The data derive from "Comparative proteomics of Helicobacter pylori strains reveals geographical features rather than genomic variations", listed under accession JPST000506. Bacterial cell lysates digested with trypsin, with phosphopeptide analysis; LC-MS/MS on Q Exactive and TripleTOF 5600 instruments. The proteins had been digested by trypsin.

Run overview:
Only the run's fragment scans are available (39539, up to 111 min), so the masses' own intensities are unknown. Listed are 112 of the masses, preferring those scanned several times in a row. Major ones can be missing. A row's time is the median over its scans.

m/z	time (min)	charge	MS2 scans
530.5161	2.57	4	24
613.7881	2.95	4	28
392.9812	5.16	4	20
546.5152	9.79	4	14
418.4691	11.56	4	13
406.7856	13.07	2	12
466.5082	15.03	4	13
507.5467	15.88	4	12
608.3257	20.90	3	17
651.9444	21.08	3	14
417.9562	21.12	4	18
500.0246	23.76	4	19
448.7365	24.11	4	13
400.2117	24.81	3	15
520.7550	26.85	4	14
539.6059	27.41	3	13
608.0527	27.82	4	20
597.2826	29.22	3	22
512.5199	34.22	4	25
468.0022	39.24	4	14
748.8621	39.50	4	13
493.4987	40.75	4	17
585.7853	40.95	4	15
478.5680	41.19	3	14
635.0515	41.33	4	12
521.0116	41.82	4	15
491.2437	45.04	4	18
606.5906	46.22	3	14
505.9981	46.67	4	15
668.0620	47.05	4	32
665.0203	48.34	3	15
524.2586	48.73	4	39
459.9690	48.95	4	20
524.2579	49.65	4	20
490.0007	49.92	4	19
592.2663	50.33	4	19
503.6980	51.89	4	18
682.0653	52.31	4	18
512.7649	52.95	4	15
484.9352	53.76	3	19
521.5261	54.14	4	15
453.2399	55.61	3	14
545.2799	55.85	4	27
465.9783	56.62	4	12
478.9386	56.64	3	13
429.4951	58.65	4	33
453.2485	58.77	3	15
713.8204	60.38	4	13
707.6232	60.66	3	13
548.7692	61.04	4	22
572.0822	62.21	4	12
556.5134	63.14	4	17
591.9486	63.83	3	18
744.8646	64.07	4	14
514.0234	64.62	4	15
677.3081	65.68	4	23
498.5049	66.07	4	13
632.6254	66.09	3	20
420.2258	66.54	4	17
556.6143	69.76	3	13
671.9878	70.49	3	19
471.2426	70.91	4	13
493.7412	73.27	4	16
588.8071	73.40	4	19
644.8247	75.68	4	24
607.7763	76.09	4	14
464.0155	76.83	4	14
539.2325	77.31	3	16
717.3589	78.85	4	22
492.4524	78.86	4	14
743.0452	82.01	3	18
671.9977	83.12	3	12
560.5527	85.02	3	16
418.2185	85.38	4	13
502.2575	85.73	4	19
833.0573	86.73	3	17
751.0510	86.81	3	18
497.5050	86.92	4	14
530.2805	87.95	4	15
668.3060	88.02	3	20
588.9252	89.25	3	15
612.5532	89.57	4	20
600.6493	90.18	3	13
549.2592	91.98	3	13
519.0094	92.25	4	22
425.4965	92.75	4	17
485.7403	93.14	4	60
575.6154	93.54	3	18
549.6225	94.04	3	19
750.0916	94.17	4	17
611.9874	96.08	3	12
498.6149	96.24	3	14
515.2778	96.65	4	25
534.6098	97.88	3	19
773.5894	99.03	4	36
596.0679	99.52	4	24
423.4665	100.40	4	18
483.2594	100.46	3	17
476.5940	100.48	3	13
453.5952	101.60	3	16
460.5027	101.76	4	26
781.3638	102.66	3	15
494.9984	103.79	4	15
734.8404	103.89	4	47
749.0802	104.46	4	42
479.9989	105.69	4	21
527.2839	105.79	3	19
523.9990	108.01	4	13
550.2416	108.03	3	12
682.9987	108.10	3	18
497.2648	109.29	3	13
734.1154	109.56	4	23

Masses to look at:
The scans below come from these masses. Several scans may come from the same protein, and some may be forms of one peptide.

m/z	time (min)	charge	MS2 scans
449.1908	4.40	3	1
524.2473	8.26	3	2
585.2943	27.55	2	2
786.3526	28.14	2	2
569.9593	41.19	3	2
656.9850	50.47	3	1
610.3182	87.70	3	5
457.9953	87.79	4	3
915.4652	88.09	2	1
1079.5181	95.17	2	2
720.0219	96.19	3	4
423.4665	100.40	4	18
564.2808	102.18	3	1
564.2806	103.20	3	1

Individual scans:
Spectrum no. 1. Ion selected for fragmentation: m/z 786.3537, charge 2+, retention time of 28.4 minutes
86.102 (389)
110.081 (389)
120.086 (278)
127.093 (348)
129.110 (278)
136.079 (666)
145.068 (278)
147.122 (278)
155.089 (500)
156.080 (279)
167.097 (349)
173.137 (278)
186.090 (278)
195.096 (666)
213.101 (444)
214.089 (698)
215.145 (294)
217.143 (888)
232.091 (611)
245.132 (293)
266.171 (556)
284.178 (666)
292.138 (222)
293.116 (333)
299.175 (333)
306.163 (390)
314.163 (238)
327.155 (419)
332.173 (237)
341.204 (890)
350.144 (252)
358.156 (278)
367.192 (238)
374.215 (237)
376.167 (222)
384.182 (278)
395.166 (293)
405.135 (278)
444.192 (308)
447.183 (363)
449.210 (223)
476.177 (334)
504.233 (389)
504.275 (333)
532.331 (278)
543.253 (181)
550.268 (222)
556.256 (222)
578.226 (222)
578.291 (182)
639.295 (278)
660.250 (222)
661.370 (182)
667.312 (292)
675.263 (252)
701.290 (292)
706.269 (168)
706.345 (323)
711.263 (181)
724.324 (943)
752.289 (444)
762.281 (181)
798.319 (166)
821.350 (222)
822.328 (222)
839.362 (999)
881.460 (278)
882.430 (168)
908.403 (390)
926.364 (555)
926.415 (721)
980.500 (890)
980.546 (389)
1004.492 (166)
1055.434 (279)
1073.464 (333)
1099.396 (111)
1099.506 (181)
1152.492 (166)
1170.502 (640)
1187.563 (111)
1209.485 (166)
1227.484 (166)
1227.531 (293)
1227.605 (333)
Plausible peptides:
- SGSLGPFSN[+0.9840]GYYGHK (confidence 98%)
Identified fragments:
214.089 → b3-H2O
232.091 → b3
284.178 → y2
327.155 → b4-H2O
341.204 → y3
384.182 → b5-H2O
447.183 → PFSN[+0.9840] internal
504.275 → y4
667.312 → y5
724.324 → y6
822.328 → y7-NH3
839.362 → y7
908.403 → y8-H2O
926.415 → y8
1055.434 → y9-H2O
1073.464 → y9
1152.492 → y10-H2O
1170.502 → y10
1209.485 → y11-H2O
1227.531 → y11

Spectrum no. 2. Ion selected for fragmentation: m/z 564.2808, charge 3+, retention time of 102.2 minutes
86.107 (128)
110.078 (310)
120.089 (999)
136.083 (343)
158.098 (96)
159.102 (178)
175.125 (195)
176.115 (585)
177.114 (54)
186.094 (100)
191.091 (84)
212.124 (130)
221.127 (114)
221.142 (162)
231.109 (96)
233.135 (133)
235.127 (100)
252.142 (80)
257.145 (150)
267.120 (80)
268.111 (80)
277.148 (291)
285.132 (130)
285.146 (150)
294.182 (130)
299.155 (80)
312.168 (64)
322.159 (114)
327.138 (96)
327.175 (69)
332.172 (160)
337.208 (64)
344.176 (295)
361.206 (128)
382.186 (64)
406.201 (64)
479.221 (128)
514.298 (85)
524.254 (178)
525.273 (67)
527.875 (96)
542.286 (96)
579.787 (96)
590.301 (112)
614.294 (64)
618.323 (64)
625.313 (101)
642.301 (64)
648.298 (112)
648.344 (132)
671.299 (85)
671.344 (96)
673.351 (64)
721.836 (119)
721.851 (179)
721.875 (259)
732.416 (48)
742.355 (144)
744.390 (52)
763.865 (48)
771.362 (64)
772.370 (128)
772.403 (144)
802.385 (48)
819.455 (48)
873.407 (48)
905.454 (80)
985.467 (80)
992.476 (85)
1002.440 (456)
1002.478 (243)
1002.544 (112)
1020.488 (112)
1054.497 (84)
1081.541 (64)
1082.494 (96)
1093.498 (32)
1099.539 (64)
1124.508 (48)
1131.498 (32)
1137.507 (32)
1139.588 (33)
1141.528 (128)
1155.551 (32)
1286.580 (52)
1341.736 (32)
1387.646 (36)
Plausible peptides:
- FTFHRPYAFYWR (confidence 99%)
Identified fragments:
158.098 → y1-NH3
175.125 → y1
221.127 → a2
231.109 → b2-H2O
267.120 → b4++
344.176 → y2-NH3
361.206 → y2
479.221 → PYAF internal
524.254 → y3
579.787 → y8++
648.344 → y9++
671.344 → y4
721.851 → y10++
742.355 → y5
763.865 → y11-NH3++
772.370 → y11++
905.454 → y6
985.467 → y7-NH3
1002.478 → y7
1020.488 → b8
1141.528 → y8-NH3

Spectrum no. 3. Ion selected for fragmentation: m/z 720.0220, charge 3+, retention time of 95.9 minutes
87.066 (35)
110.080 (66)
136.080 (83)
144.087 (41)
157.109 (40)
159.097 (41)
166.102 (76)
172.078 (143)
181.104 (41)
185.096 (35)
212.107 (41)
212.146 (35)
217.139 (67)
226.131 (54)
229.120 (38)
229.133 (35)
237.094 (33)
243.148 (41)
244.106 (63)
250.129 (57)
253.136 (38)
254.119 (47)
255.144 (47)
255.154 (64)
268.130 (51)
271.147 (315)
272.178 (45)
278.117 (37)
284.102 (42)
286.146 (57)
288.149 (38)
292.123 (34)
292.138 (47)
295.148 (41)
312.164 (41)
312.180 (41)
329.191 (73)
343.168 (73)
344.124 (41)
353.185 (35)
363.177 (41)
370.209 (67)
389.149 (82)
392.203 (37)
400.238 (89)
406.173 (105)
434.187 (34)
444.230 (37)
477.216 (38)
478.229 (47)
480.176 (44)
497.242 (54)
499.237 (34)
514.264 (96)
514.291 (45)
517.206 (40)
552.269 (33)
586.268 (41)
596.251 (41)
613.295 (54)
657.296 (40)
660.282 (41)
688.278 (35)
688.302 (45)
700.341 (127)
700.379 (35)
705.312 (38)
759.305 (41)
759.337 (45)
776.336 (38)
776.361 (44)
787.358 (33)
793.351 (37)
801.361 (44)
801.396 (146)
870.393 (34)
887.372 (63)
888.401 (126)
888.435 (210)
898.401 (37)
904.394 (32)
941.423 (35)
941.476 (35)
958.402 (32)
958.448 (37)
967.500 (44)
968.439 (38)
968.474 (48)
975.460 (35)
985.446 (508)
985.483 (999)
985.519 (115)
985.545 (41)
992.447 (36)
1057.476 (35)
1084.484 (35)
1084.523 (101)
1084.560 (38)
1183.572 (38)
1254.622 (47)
Plausible peptides:
- NGVVENYQAVVPSTWNAGPR (confidence 99%)
Identified fragments:
157.109 → y1-H2O
172.078 → b2
185.096 → PS internal
229.120 → VE internal
243.148 → a3
253.136 → b3-H2O
254.119 → b3-NH3
255.144 → y2-NH3
271.147 → b3
272.178 → y2
278.117 → NY internal
312.164 → y3-NH3
329.191 → y3
353.185 → b4-NH3
370.209 → b4
392.203 → y7-H2O++
400.238 → y4
406.173 → NYQ internal
477.216 → NYQA internal
497.242 → y5-NH3
499.237 → b5
514.264 → y5
586.268 → PSTWN internal
596.251 → b6-NH3
613.295 → b6
657.296 → PSTWNA internal
700.341 → y6
759.337 → b7-NH3
776.361 → b7
801.396 → y7
870.393 → y8-H2O
887.372 → b8-NH3
888.435 → y8
904.394 → b8
958.448 → b9-NH3
967.500 → y9-H2O
968.474 → y9-NH3
975.460 → b9
985.483 → y9
1057.476 → b10-NH3
1084.560 → y10
1254.622 → y12

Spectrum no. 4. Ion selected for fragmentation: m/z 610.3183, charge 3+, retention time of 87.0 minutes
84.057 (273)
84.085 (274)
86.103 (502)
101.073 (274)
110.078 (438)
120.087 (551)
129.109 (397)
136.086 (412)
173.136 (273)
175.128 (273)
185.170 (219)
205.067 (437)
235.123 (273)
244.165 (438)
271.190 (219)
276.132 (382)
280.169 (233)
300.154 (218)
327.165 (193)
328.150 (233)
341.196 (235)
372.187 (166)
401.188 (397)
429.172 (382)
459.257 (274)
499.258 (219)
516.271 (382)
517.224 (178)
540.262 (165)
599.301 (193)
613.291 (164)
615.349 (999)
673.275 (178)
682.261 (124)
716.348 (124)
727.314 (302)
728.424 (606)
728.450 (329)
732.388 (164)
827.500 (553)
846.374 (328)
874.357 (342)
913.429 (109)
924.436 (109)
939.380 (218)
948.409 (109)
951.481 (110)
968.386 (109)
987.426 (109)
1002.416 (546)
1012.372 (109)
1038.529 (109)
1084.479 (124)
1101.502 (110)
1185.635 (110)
Plausible peptides:
- GSFHPSNFQVLVNGGIR (confidence 99%)
Identified fragments:
129.109 → imm R
136.086 → y2-NH3++
401.188 → a4
429.172 → b4
499.258 → y5-NH3
516.271 → y5
599.301 → b11-NH3++
613.291 → b6
615.349 → y6
727.314 → b7
728.450 → y7
827.500 → y8
846.374 → a8
874.357 → b8
1002.416 → b9
1084.479 → b10-NH3
1101.502 → b10

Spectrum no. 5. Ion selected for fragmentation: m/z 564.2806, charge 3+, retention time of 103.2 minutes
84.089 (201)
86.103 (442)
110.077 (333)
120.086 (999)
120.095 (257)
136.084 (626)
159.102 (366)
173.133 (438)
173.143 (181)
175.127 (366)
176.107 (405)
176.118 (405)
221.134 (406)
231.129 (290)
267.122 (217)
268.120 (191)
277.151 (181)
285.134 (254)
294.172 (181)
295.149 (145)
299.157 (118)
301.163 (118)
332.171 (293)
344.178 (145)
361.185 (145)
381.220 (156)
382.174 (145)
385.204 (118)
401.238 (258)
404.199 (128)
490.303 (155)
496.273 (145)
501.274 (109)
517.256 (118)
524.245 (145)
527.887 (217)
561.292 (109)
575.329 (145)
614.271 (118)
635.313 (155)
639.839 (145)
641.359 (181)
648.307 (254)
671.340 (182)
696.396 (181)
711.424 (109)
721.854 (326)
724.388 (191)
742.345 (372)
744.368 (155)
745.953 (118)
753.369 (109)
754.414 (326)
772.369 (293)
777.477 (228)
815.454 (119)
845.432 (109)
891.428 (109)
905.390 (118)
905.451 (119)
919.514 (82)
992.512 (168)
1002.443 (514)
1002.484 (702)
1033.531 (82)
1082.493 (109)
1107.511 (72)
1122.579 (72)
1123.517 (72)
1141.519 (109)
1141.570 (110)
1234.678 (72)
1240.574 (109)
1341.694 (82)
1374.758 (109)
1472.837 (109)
Same precursor as scan 2. Recurring here: scan 2's b4++, y3, y4, y5, y6, y7, y10++ and y11++.
Plausible peptides:
- FTFHRPYAFYWR (confidence 99%)
Identified fragments:
221.134 → a2
267.122 → b4++
344.178 → y2-NH3
361.185 → y2
382.174 → YAF internal
385.204 → b6-NH3++
524.245 → y3
648.307 → y9++
671.340 → y4
721.854 → y10++
742.345 → y5
772.369 → y11++
905.451 → y6
1002.484 → y7
1141.570 → y8-NH3

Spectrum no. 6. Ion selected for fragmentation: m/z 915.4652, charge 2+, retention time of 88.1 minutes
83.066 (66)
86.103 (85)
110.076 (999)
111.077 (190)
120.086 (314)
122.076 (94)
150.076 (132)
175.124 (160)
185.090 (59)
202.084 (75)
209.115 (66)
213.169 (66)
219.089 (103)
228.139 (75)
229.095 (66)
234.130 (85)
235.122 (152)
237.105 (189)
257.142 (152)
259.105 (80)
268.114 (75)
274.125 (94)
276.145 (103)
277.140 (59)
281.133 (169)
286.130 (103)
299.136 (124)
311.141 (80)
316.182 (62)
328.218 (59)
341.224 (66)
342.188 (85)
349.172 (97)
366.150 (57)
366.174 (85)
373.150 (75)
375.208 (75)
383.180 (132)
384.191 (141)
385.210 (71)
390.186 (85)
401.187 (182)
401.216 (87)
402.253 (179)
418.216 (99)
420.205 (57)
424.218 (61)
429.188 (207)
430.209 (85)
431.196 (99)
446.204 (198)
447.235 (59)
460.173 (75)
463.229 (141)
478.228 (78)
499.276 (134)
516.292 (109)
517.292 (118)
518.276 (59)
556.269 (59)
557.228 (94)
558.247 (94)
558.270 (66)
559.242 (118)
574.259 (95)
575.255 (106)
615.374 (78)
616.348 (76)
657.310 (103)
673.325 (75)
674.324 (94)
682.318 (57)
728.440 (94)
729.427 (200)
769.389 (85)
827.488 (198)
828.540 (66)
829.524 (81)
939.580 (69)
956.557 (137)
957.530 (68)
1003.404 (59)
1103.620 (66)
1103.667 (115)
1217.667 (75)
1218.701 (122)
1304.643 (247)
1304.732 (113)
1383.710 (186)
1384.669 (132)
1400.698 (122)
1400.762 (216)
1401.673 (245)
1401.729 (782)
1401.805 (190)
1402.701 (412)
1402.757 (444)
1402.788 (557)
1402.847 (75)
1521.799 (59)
Compared with scan 4, the neutral mass is about 0.98 Da heavier. Recurring here: scan 4's y7 and y8. Moved by the same mass: that scan's b9 to 1003.404.
Plausible peptides:
- GSFHPSNFQ[+0.9840]VLVNGGIR (confidence 70%)
- GSFHPSNFQVLVN[+0.9840]GGIR (confidence 25%)
Identified fragments under the best match:
175.124 → y1
228.139 → GGI internal
229.095 → NGG internal
274.125 → b3-H2O
299.136 → PSN internal
385.210 → y4-NH3
402.253 → y4
429.188 → b4
446.204 → PSNF internal
499.276 → y5-NH3
516.292 → y5
575.255 → PSNFQ[+0.9840] internal
615.374 → y6
674.324 → PSNFQ[+0.9840]V internal
728.440 → y7
827.488 → y8
956.557 → y9
1003.404 → b9
1103.620 → y10
1217.667 → y11
1304.732 → y12
1383.710 → y13-H2O
1384.669 → y13-NH3
1401.729 → y13
1521.799 → y14-NH3

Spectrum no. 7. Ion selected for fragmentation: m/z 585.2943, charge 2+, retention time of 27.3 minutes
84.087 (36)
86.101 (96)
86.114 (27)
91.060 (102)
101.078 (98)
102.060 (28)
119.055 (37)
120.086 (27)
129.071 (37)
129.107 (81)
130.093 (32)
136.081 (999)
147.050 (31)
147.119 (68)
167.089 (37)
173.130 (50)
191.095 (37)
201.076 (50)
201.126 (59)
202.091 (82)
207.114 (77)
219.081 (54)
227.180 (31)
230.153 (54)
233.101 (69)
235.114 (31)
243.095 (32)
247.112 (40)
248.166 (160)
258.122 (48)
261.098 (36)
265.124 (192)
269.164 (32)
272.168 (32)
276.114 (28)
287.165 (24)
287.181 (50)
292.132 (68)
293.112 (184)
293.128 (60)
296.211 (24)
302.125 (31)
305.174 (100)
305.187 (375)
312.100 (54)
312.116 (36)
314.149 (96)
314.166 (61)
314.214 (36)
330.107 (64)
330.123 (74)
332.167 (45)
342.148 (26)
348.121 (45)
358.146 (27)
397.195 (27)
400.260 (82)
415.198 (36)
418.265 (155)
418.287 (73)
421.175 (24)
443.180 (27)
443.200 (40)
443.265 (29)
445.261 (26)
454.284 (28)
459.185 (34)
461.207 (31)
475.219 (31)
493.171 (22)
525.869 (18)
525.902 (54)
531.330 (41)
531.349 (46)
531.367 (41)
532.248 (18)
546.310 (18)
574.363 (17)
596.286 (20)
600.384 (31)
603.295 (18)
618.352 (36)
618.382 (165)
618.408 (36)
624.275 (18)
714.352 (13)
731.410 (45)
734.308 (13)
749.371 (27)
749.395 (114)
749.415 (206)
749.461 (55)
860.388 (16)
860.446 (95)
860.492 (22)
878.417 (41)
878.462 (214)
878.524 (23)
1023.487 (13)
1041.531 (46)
Plausible peptides:
- GAYEMSLIGTK (confidence 99%)
Identified fragments:
129.071 → b2
230.153 → y2-H2O
248.166 → y2
287.165 → y3-H2O
292.132 → b3
305.187 → y3
314.149 → MSL-H2O internal
314.214 → SLI internal
330.107 → EMS-H2O internal
332.167 → MSL internal
348.121 → EMS internal
400.260 → y4-H2O
418.265 → y4
421.175 → b4
461.207 → EMSL internal
531.349 → y5
600.384 → y6-H2O
618.382 → y6
731.410 → y7-H2O
734.308 → b7-H2O
749.415 → y7
860.446 → y8-H2O
878.462 → y8
1023.487 → b10
1041.531 → y9

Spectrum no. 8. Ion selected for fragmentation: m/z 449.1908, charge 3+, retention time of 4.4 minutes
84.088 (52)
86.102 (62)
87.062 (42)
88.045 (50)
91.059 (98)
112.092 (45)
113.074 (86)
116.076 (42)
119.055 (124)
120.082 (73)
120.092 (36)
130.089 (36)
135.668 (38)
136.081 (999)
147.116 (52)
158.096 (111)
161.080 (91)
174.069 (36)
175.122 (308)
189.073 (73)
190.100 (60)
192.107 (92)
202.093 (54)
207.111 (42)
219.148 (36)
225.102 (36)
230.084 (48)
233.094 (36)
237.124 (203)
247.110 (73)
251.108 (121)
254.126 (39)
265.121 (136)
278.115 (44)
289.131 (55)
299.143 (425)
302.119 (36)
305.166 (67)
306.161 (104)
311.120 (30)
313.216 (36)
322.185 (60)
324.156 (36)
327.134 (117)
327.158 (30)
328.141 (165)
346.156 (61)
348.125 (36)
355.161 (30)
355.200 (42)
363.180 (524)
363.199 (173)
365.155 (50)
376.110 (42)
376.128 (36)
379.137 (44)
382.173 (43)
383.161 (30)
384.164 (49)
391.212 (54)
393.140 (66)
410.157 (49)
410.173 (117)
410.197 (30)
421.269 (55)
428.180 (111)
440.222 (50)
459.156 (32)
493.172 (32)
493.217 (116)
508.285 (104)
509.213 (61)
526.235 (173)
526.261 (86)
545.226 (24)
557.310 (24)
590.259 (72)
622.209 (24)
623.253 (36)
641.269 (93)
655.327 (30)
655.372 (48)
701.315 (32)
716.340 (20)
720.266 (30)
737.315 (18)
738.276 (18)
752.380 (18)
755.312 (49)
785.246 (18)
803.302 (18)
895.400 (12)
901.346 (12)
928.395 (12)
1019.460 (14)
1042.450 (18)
Plausible peptides:
- YYTYNDYGMR (confidence 99%)
Identified fragments:
158.096 → y1-NH3
175.122 → y1
189.073 → GM internal
237.124 → YT-CO internal
247.110 → YT-H2O internal
265.121 → YT internal
278.115 → YN internal
289.131 → y2-NH3
299.143 → a2
306.161 → y2
327.134 → b2
346.156 → y3-NH3
363.180 → y3
393.140 → YND internal
410.173 → b3-H2O
428.180 → b3
509.213 → y4-NH3
526.235 → y4
623.253 → y5-H2O
641.269 → y5
737.315 → y6-H2O
738.276 → y6-NH3
755.312 → y6
803.302 → b6-NH3
901.346 → y7-NH3

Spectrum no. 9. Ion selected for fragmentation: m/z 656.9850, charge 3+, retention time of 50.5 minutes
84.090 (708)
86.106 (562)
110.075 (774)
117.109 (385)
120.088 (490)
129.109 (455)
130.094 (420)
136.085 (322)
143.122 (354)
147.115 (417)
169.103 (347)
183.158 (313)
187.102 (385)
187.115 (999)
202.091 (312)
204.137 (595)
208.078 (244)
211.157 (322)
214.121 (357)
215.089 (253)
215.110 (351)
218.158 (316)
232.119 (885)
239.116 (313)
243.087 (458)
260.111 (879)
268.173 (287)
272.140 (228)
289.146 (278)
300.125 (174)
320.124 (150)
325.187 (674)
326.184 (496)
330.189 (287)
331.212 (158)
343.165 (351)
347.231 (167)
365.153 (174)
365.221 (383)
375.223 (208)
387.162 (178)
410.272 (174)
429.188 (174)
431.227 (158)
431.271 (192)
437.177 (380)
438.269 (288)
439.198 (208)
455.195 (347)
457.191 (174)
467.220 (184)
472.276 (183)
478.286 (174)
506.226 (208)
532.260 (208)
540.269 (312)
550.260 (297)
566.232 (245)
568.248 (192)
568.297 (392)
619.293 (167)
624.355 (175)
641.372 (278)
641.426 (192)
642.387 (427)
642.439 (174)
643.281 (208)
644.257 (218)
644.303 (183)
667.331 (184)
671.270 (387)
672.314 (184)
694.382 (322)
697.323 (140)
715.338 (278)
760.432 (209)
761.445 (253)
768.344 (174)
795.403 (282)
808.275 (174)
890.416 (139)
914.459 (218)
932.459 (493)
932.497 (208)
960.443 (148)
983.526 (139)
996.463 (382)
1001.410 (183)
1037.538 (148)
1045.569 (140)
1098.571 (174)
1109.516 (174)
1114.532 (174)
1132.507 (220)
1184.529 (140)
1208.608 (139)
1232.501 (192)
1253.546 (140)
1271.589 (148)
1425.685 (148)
Plausible peptides:
- VC[+57.0215]VNSSNYIHTSEIFAK (confidence 99%)
Identified fragments:
110.075 → imm H
147.115 → y1
218.158 → y2
232.119 → a2
260.111 → b2
365.221 → y3
455.195 → b4-H2O
478.286 → y4
694.382 → y6
795.403 → y7
914.459 → y8-H2O
932.497 → y8
1045.569 → y9
1208.608 → y10

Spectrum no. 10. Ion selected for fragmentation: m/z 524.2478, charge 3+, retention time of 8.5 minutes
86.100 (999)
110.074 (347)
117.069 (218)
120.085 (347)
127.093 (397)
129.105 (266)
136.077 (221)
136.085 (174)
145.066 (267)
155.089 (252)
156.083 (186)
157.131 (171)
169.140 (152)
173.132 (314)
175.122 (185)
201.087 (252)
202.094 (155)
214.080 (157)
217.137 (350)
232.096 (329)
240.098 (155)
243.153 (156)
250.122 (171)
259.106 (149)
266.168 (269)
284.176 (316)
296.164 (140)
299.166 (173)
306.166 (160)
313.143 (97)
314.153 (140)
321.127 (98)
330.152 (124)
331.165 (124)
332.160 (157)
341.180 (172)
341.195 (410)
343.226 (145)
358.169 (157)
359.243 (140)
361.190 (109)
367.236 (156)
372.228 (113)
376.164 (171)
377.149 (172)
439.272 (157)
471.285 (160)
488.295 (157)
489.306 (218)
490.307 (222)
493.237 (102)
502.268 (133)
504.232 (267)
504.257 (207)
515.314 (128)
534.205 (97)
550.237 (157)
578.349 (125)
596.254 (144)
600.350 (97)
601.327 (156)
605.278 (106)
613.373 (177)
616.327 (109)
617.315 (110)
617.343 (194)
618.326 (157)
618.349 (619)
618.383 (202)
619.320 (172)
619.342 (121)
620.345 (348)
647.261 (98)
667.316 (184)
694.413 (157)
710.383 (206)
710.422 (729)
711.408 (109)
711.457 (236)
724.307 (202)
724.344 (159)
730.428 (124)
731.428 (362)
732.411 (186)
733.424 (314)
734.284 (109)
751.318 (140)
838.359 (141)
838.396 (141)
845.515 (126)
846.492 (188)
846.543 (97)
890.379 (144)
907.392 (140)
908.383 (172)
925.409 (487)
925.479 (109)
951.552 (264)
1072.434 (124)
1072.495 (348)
Relative to scan 1, the neutral mass is about 0.97 Da lighter. Recurring here: scan 1's b3, y2, y3 and y5. Moved by the same mass: scan 1's y7 to 838.396, y9 to 1072.495.
Plausible peptides:
- SGSLGPFSNGYYGHK (confidence 99%)
Identified fragments:
110.074 → imm H
117.069 → a2
129.105 → y1-H2O
136.077 → imm Y
145.066 → b2
214.080 → b3-H2O
232.096 → b3
266.168 → y2-H2O
284.176 → y2
341.195 → y3
504.257 → y4
605.278 → y11-NH3++
667.316 → y5
724.344 → y6
838.396 → y7
907.392 → y8-H2O
908.383 → y8-NH3
925.409 → y8
1072.495 → y9

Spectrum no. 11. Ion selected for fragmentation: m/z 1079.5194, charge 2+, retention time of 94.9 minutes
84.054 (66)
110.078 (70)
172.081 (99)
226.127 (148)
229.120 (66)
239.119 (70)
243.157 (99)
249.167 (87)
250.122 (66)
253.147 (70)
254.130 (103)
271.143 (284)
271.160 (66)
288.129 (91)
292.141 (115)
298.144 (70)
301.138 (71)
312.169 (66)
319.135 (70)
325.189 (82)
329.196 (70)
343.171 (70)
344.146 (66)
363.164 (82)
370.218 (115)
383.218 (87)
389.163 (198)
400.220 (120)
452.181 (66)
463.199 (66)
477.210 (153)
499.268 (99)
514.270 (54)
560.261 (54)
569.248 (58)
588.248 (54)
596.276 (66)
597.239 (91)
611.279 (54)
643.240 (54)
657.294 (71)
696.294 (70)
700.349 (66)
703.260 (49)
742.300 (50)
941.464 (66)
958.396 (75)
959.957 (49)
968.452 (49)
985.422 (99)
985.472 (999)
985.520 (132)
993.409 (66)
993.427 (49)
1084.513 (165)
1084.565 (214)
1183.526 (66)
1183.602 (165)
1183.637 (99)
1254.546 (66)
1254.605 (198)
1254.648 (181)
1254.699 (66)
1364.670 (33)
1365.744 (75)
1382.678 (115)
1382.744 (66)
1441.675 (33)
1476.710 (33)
The same neutral mass as scan 3, in a different charge state. Shared peaks include that scan's b3, b4, y3, y5, y6, y9, y10 and y12.
Plausible peptides:
- NGVVENYQAVVPSTWNAGPR (confidence 99%)
Identified fragments:
229.120 → VE internal
271.143 → b3
301.138 → WN internal
312.169 → y3-NH3
329.196 → y3
363.164 → YQA internal
370.218 → b4
383.218 → y4-NH3
400.220 → y4
477.210 → NYQA internal
499.268 → b5
514.270 → y5
596.276 → b6-NH3
700.349 → y6
958.396 → b9-NH3
968.452 → y9-NH3
985.472 → y9
985.520 → y18-NH3++
1084.565 → y10
1183.637 → y11
1254.648 → y12
1364.670 → y13-H2O
1365.744 → y13-NH3
1382.744 → y13
1441.675 → b14-NH3

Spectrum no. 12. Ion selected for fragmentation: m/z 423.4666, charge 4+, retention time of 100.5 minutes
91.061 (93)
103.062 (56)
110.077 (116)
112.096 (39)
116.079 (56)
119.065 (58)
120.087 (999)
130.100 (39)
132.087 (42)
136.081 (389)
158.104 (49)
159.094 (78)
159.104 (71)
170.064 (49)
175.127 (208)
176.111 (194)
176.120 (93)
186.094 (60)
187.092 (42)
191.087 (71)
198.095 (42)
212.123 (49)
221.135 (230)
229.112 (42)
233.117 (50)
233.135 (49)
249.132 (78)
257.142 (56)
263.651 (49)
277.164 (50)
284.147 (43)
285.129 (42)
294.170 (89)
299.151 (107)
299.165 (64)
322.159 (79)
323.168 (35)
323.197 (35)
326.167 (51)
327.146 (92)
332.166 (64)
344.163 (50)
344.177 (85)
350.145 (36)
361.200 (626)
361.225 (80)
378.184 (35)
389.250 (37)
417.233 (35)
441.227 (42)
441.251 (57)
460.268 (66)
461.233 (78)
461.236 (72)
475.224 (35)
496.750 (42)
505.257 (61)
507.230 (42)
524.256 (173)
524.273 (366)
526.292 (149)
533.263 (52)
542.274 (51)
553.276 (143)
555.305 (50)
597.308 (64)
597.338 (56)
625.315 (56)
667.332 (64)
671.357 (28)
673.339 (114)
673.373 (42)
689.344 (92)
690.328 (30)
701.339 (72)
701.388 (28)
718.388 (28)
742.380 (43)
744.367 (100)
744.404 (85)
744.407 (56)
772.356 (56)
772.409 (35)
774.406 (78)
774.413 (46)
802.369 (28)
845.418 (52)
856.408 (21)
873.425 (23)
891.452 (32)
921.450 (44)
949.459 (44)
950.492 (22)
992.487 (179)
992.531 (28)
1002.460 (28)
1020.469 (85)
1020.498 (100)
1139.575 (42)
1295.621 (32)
Same neutral mass as scan 2, at another charge, but 2 min earlier. Shared peaks include scan 2's b8, y2, y3 and y7.
Plausible peptides:
- FTFHRPYAFYWR (confidence 99%)
Identified fragments:
159.094 → imm W
221.135 → a2
249.132 → b2
344.177 → y2-NH3
361.200 → y2
378.184 → b3-H2O
441.227 → FHR internal
475.224 → b7++
505.257 → a4
507.230 → y3-NH3
524.256 → y3
533.263 → b4
542.274 → TFHR internal
671.357 → b5-H2O
689.344 → b5
742.380 → y5
772.409 → y11++
949.459 → b7
1002.460 → y7
1020.498 → b8
1295.621 → y9

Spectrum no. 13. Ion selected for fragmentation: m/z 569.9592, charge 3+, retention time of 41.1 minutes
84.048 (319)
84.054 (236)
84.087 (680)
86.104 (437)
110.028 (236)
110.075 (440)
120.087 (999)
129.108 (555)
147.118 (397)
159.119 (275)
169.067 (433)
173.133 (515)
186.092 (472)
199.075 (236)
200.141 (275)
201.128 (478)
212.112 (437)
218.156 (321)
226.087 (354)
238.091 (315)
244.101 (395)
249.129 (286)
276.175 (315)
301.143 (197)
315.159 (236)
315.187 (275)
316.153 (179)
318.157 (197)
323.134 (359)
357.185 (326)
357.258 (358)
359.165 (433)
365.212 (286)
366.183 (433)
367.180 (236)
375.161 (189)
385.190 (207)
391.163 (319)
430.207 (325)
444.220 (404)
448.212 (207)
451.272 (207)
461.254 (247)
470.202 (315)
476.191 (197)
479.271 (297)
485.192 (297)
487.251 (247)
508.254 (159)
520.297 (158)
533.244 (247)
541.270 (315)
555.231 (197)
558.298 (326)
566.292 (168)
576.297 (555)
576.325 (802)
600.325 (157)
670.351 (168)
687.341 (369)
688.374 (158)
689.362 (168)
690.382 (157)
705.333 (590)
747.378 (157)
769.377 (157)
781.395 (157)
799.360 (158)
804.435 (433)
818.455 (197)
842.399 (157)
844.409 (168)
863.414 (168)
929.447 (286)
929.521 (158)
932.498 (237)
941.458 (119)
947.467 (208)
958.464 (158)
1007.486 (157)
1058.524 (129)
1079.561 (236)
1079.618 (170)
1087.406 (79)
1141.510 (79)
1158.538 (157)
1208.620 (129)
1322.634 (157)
Plausible peptides:
- GQSLNEFKVEPNFAK (confidence 99%)
Identified fragments:
84.048 → imm E-H2O
147.118 → y1
169.067 → b2-NH3
186.092 → b2
200.141 → y2-H2O
201.128 → y2-NH3
218.156 → y2
357.185 → LNE internal
365.212 → y3
391.163 → NEF internal
430.207 → PNFA internal
444.220 → b8-NH3++
461.254 → y4-H2O
479.271 → y4
558.298 → b10-NH3++
576.325 → y5
687.341 → y6-H2O
705.333 → y6
781.395 → b14++
804.435 → y7
932.498 → y8
1079.561 → y9
1208.620 → y10
1322.634 → y11

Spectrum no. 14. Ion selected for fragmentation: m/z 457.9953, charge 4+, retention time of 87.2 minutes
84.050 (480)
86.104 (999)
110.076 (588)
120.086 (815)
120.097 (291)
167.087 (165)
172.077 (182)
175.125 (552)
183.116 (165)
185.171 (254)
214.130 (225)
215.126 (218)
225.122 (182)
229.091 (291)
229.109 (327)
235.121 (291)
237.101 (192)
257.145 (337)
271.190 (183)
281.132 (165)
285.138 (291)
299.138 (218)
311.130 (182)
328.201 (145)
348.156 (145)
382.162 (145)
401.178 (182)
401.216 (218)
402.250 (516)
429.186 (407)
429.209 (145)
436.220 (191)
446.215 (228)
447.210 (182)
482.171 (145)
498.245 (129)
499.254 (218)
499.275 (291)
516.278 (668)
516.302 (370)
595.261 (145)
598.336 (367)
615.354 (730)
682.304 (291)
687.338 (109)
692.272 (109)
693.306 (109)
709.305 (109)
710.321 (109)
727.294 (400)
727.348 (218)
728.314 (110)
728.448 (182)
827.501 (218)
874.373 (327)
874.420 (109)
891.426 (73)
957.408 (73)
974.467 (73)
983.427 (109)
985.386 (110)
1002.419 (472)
The same neutral mass as scan 4, in a different charge state and at about the same time. The peaks in common include that scan's b8, b9, y5, y6, y7 and y8.
Plausible peptides:
- GSFHPSNFQVLVNGGIR (confidence 99%)
Identified fragments:
175.125 → y1
229.091 → NGG internal
299.138 → PSN internal
328.201 → y3-NH3
402.250 → y4
429.186 → b4
499.254 → y5-NH3
516.278 → y5
595.261 → b6-H2O
598.336 → y6-NH3
615.354 → y6
709.305 → b7-H2O
727.294 → b7
728.448 → y7
827.501 → y8
874.373 → b8
985.386 → b9-NH3
1002.419 → b9

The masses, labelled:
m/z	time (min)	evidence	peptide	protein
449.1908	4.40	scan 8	YYTYNDYGMR	Uncharacterized protein (A0A086RS75)
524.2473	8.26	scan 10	SGSLGPFSNGYYGHK	Nickel-dependent hydrogenase large subunit (A0A7K1P1Y1)
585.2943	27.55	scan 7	GAYEMSLIGTK	Nickel-dependent hydrogenase large subunit (A0A7K1P1Y1)
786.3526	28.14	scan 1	SGSLGPFSN[+0.9840]GYYGHK	Nickel-dependent hydrogenase large subunit (A0A7K1P1Y1)
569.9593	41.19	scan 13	GQSLNEFKVEPNFAK	Nickel-dependent hydrogenase large subunit (A0A7K1P1Y1)
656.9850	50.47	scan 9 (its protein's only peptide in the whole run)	VC[+57.0215]VNSSNYIHTSEIFAK	Purine-nucleoside phosphorylase (A0A7K1NZK8) (rests on one peptide)
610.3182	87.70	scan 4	GSFHPSNFQVLVNGGIR	Uncharacterized protein (A0A086RS75)
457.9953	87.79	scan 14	GSFHPSNFQVLVNGGIR	Uncharacterized protein (A0A086RS75)
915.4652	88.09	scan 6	GSFHPSNFQ[+0.9840]VLVNGGIR (site uncertain)	Uncharacterized protein (A0A086RS75)
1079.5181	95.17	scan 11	NGVVENYQAVVPSTWNAGPR	Nickel-dependent hydrogenase large subunit (A0A7K1P1Y1)
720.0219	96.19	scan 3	NGVVENYQAVVPSTWNAGPR	Nickel-dependent hydrogenase large subunit (A0A7K1P1Y1)
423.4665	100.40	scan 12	FTFHRPYAFYWR	Uncharacterized protein (A0A086RS75)
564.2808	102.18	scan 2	FTFHRPYAFYWR	Uncharacterized protein (A0A086RS75)
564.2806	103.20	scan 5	FTFHRPYAFYWR	Uncharacterized protein (A0A086RS75)

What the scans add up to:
- Scans 1, 3, 7, 10, 11 and 13: 4 peptides of Nickel-dependent hydrogenase large subunit (F7218_07490, A0A7K1P1Y1). These scans cover residues 163-177, 495-514, 521-531 and 563-577 of its 578 residues.
- Scans 2, 4, 5, 6, 8, 12 and 14: 3 peptides of Uncharacterized protein (BIZ48_00040, A0A086RS75). These scans cover residues 146-155, 217-233 and 270-281 of its 286 residues.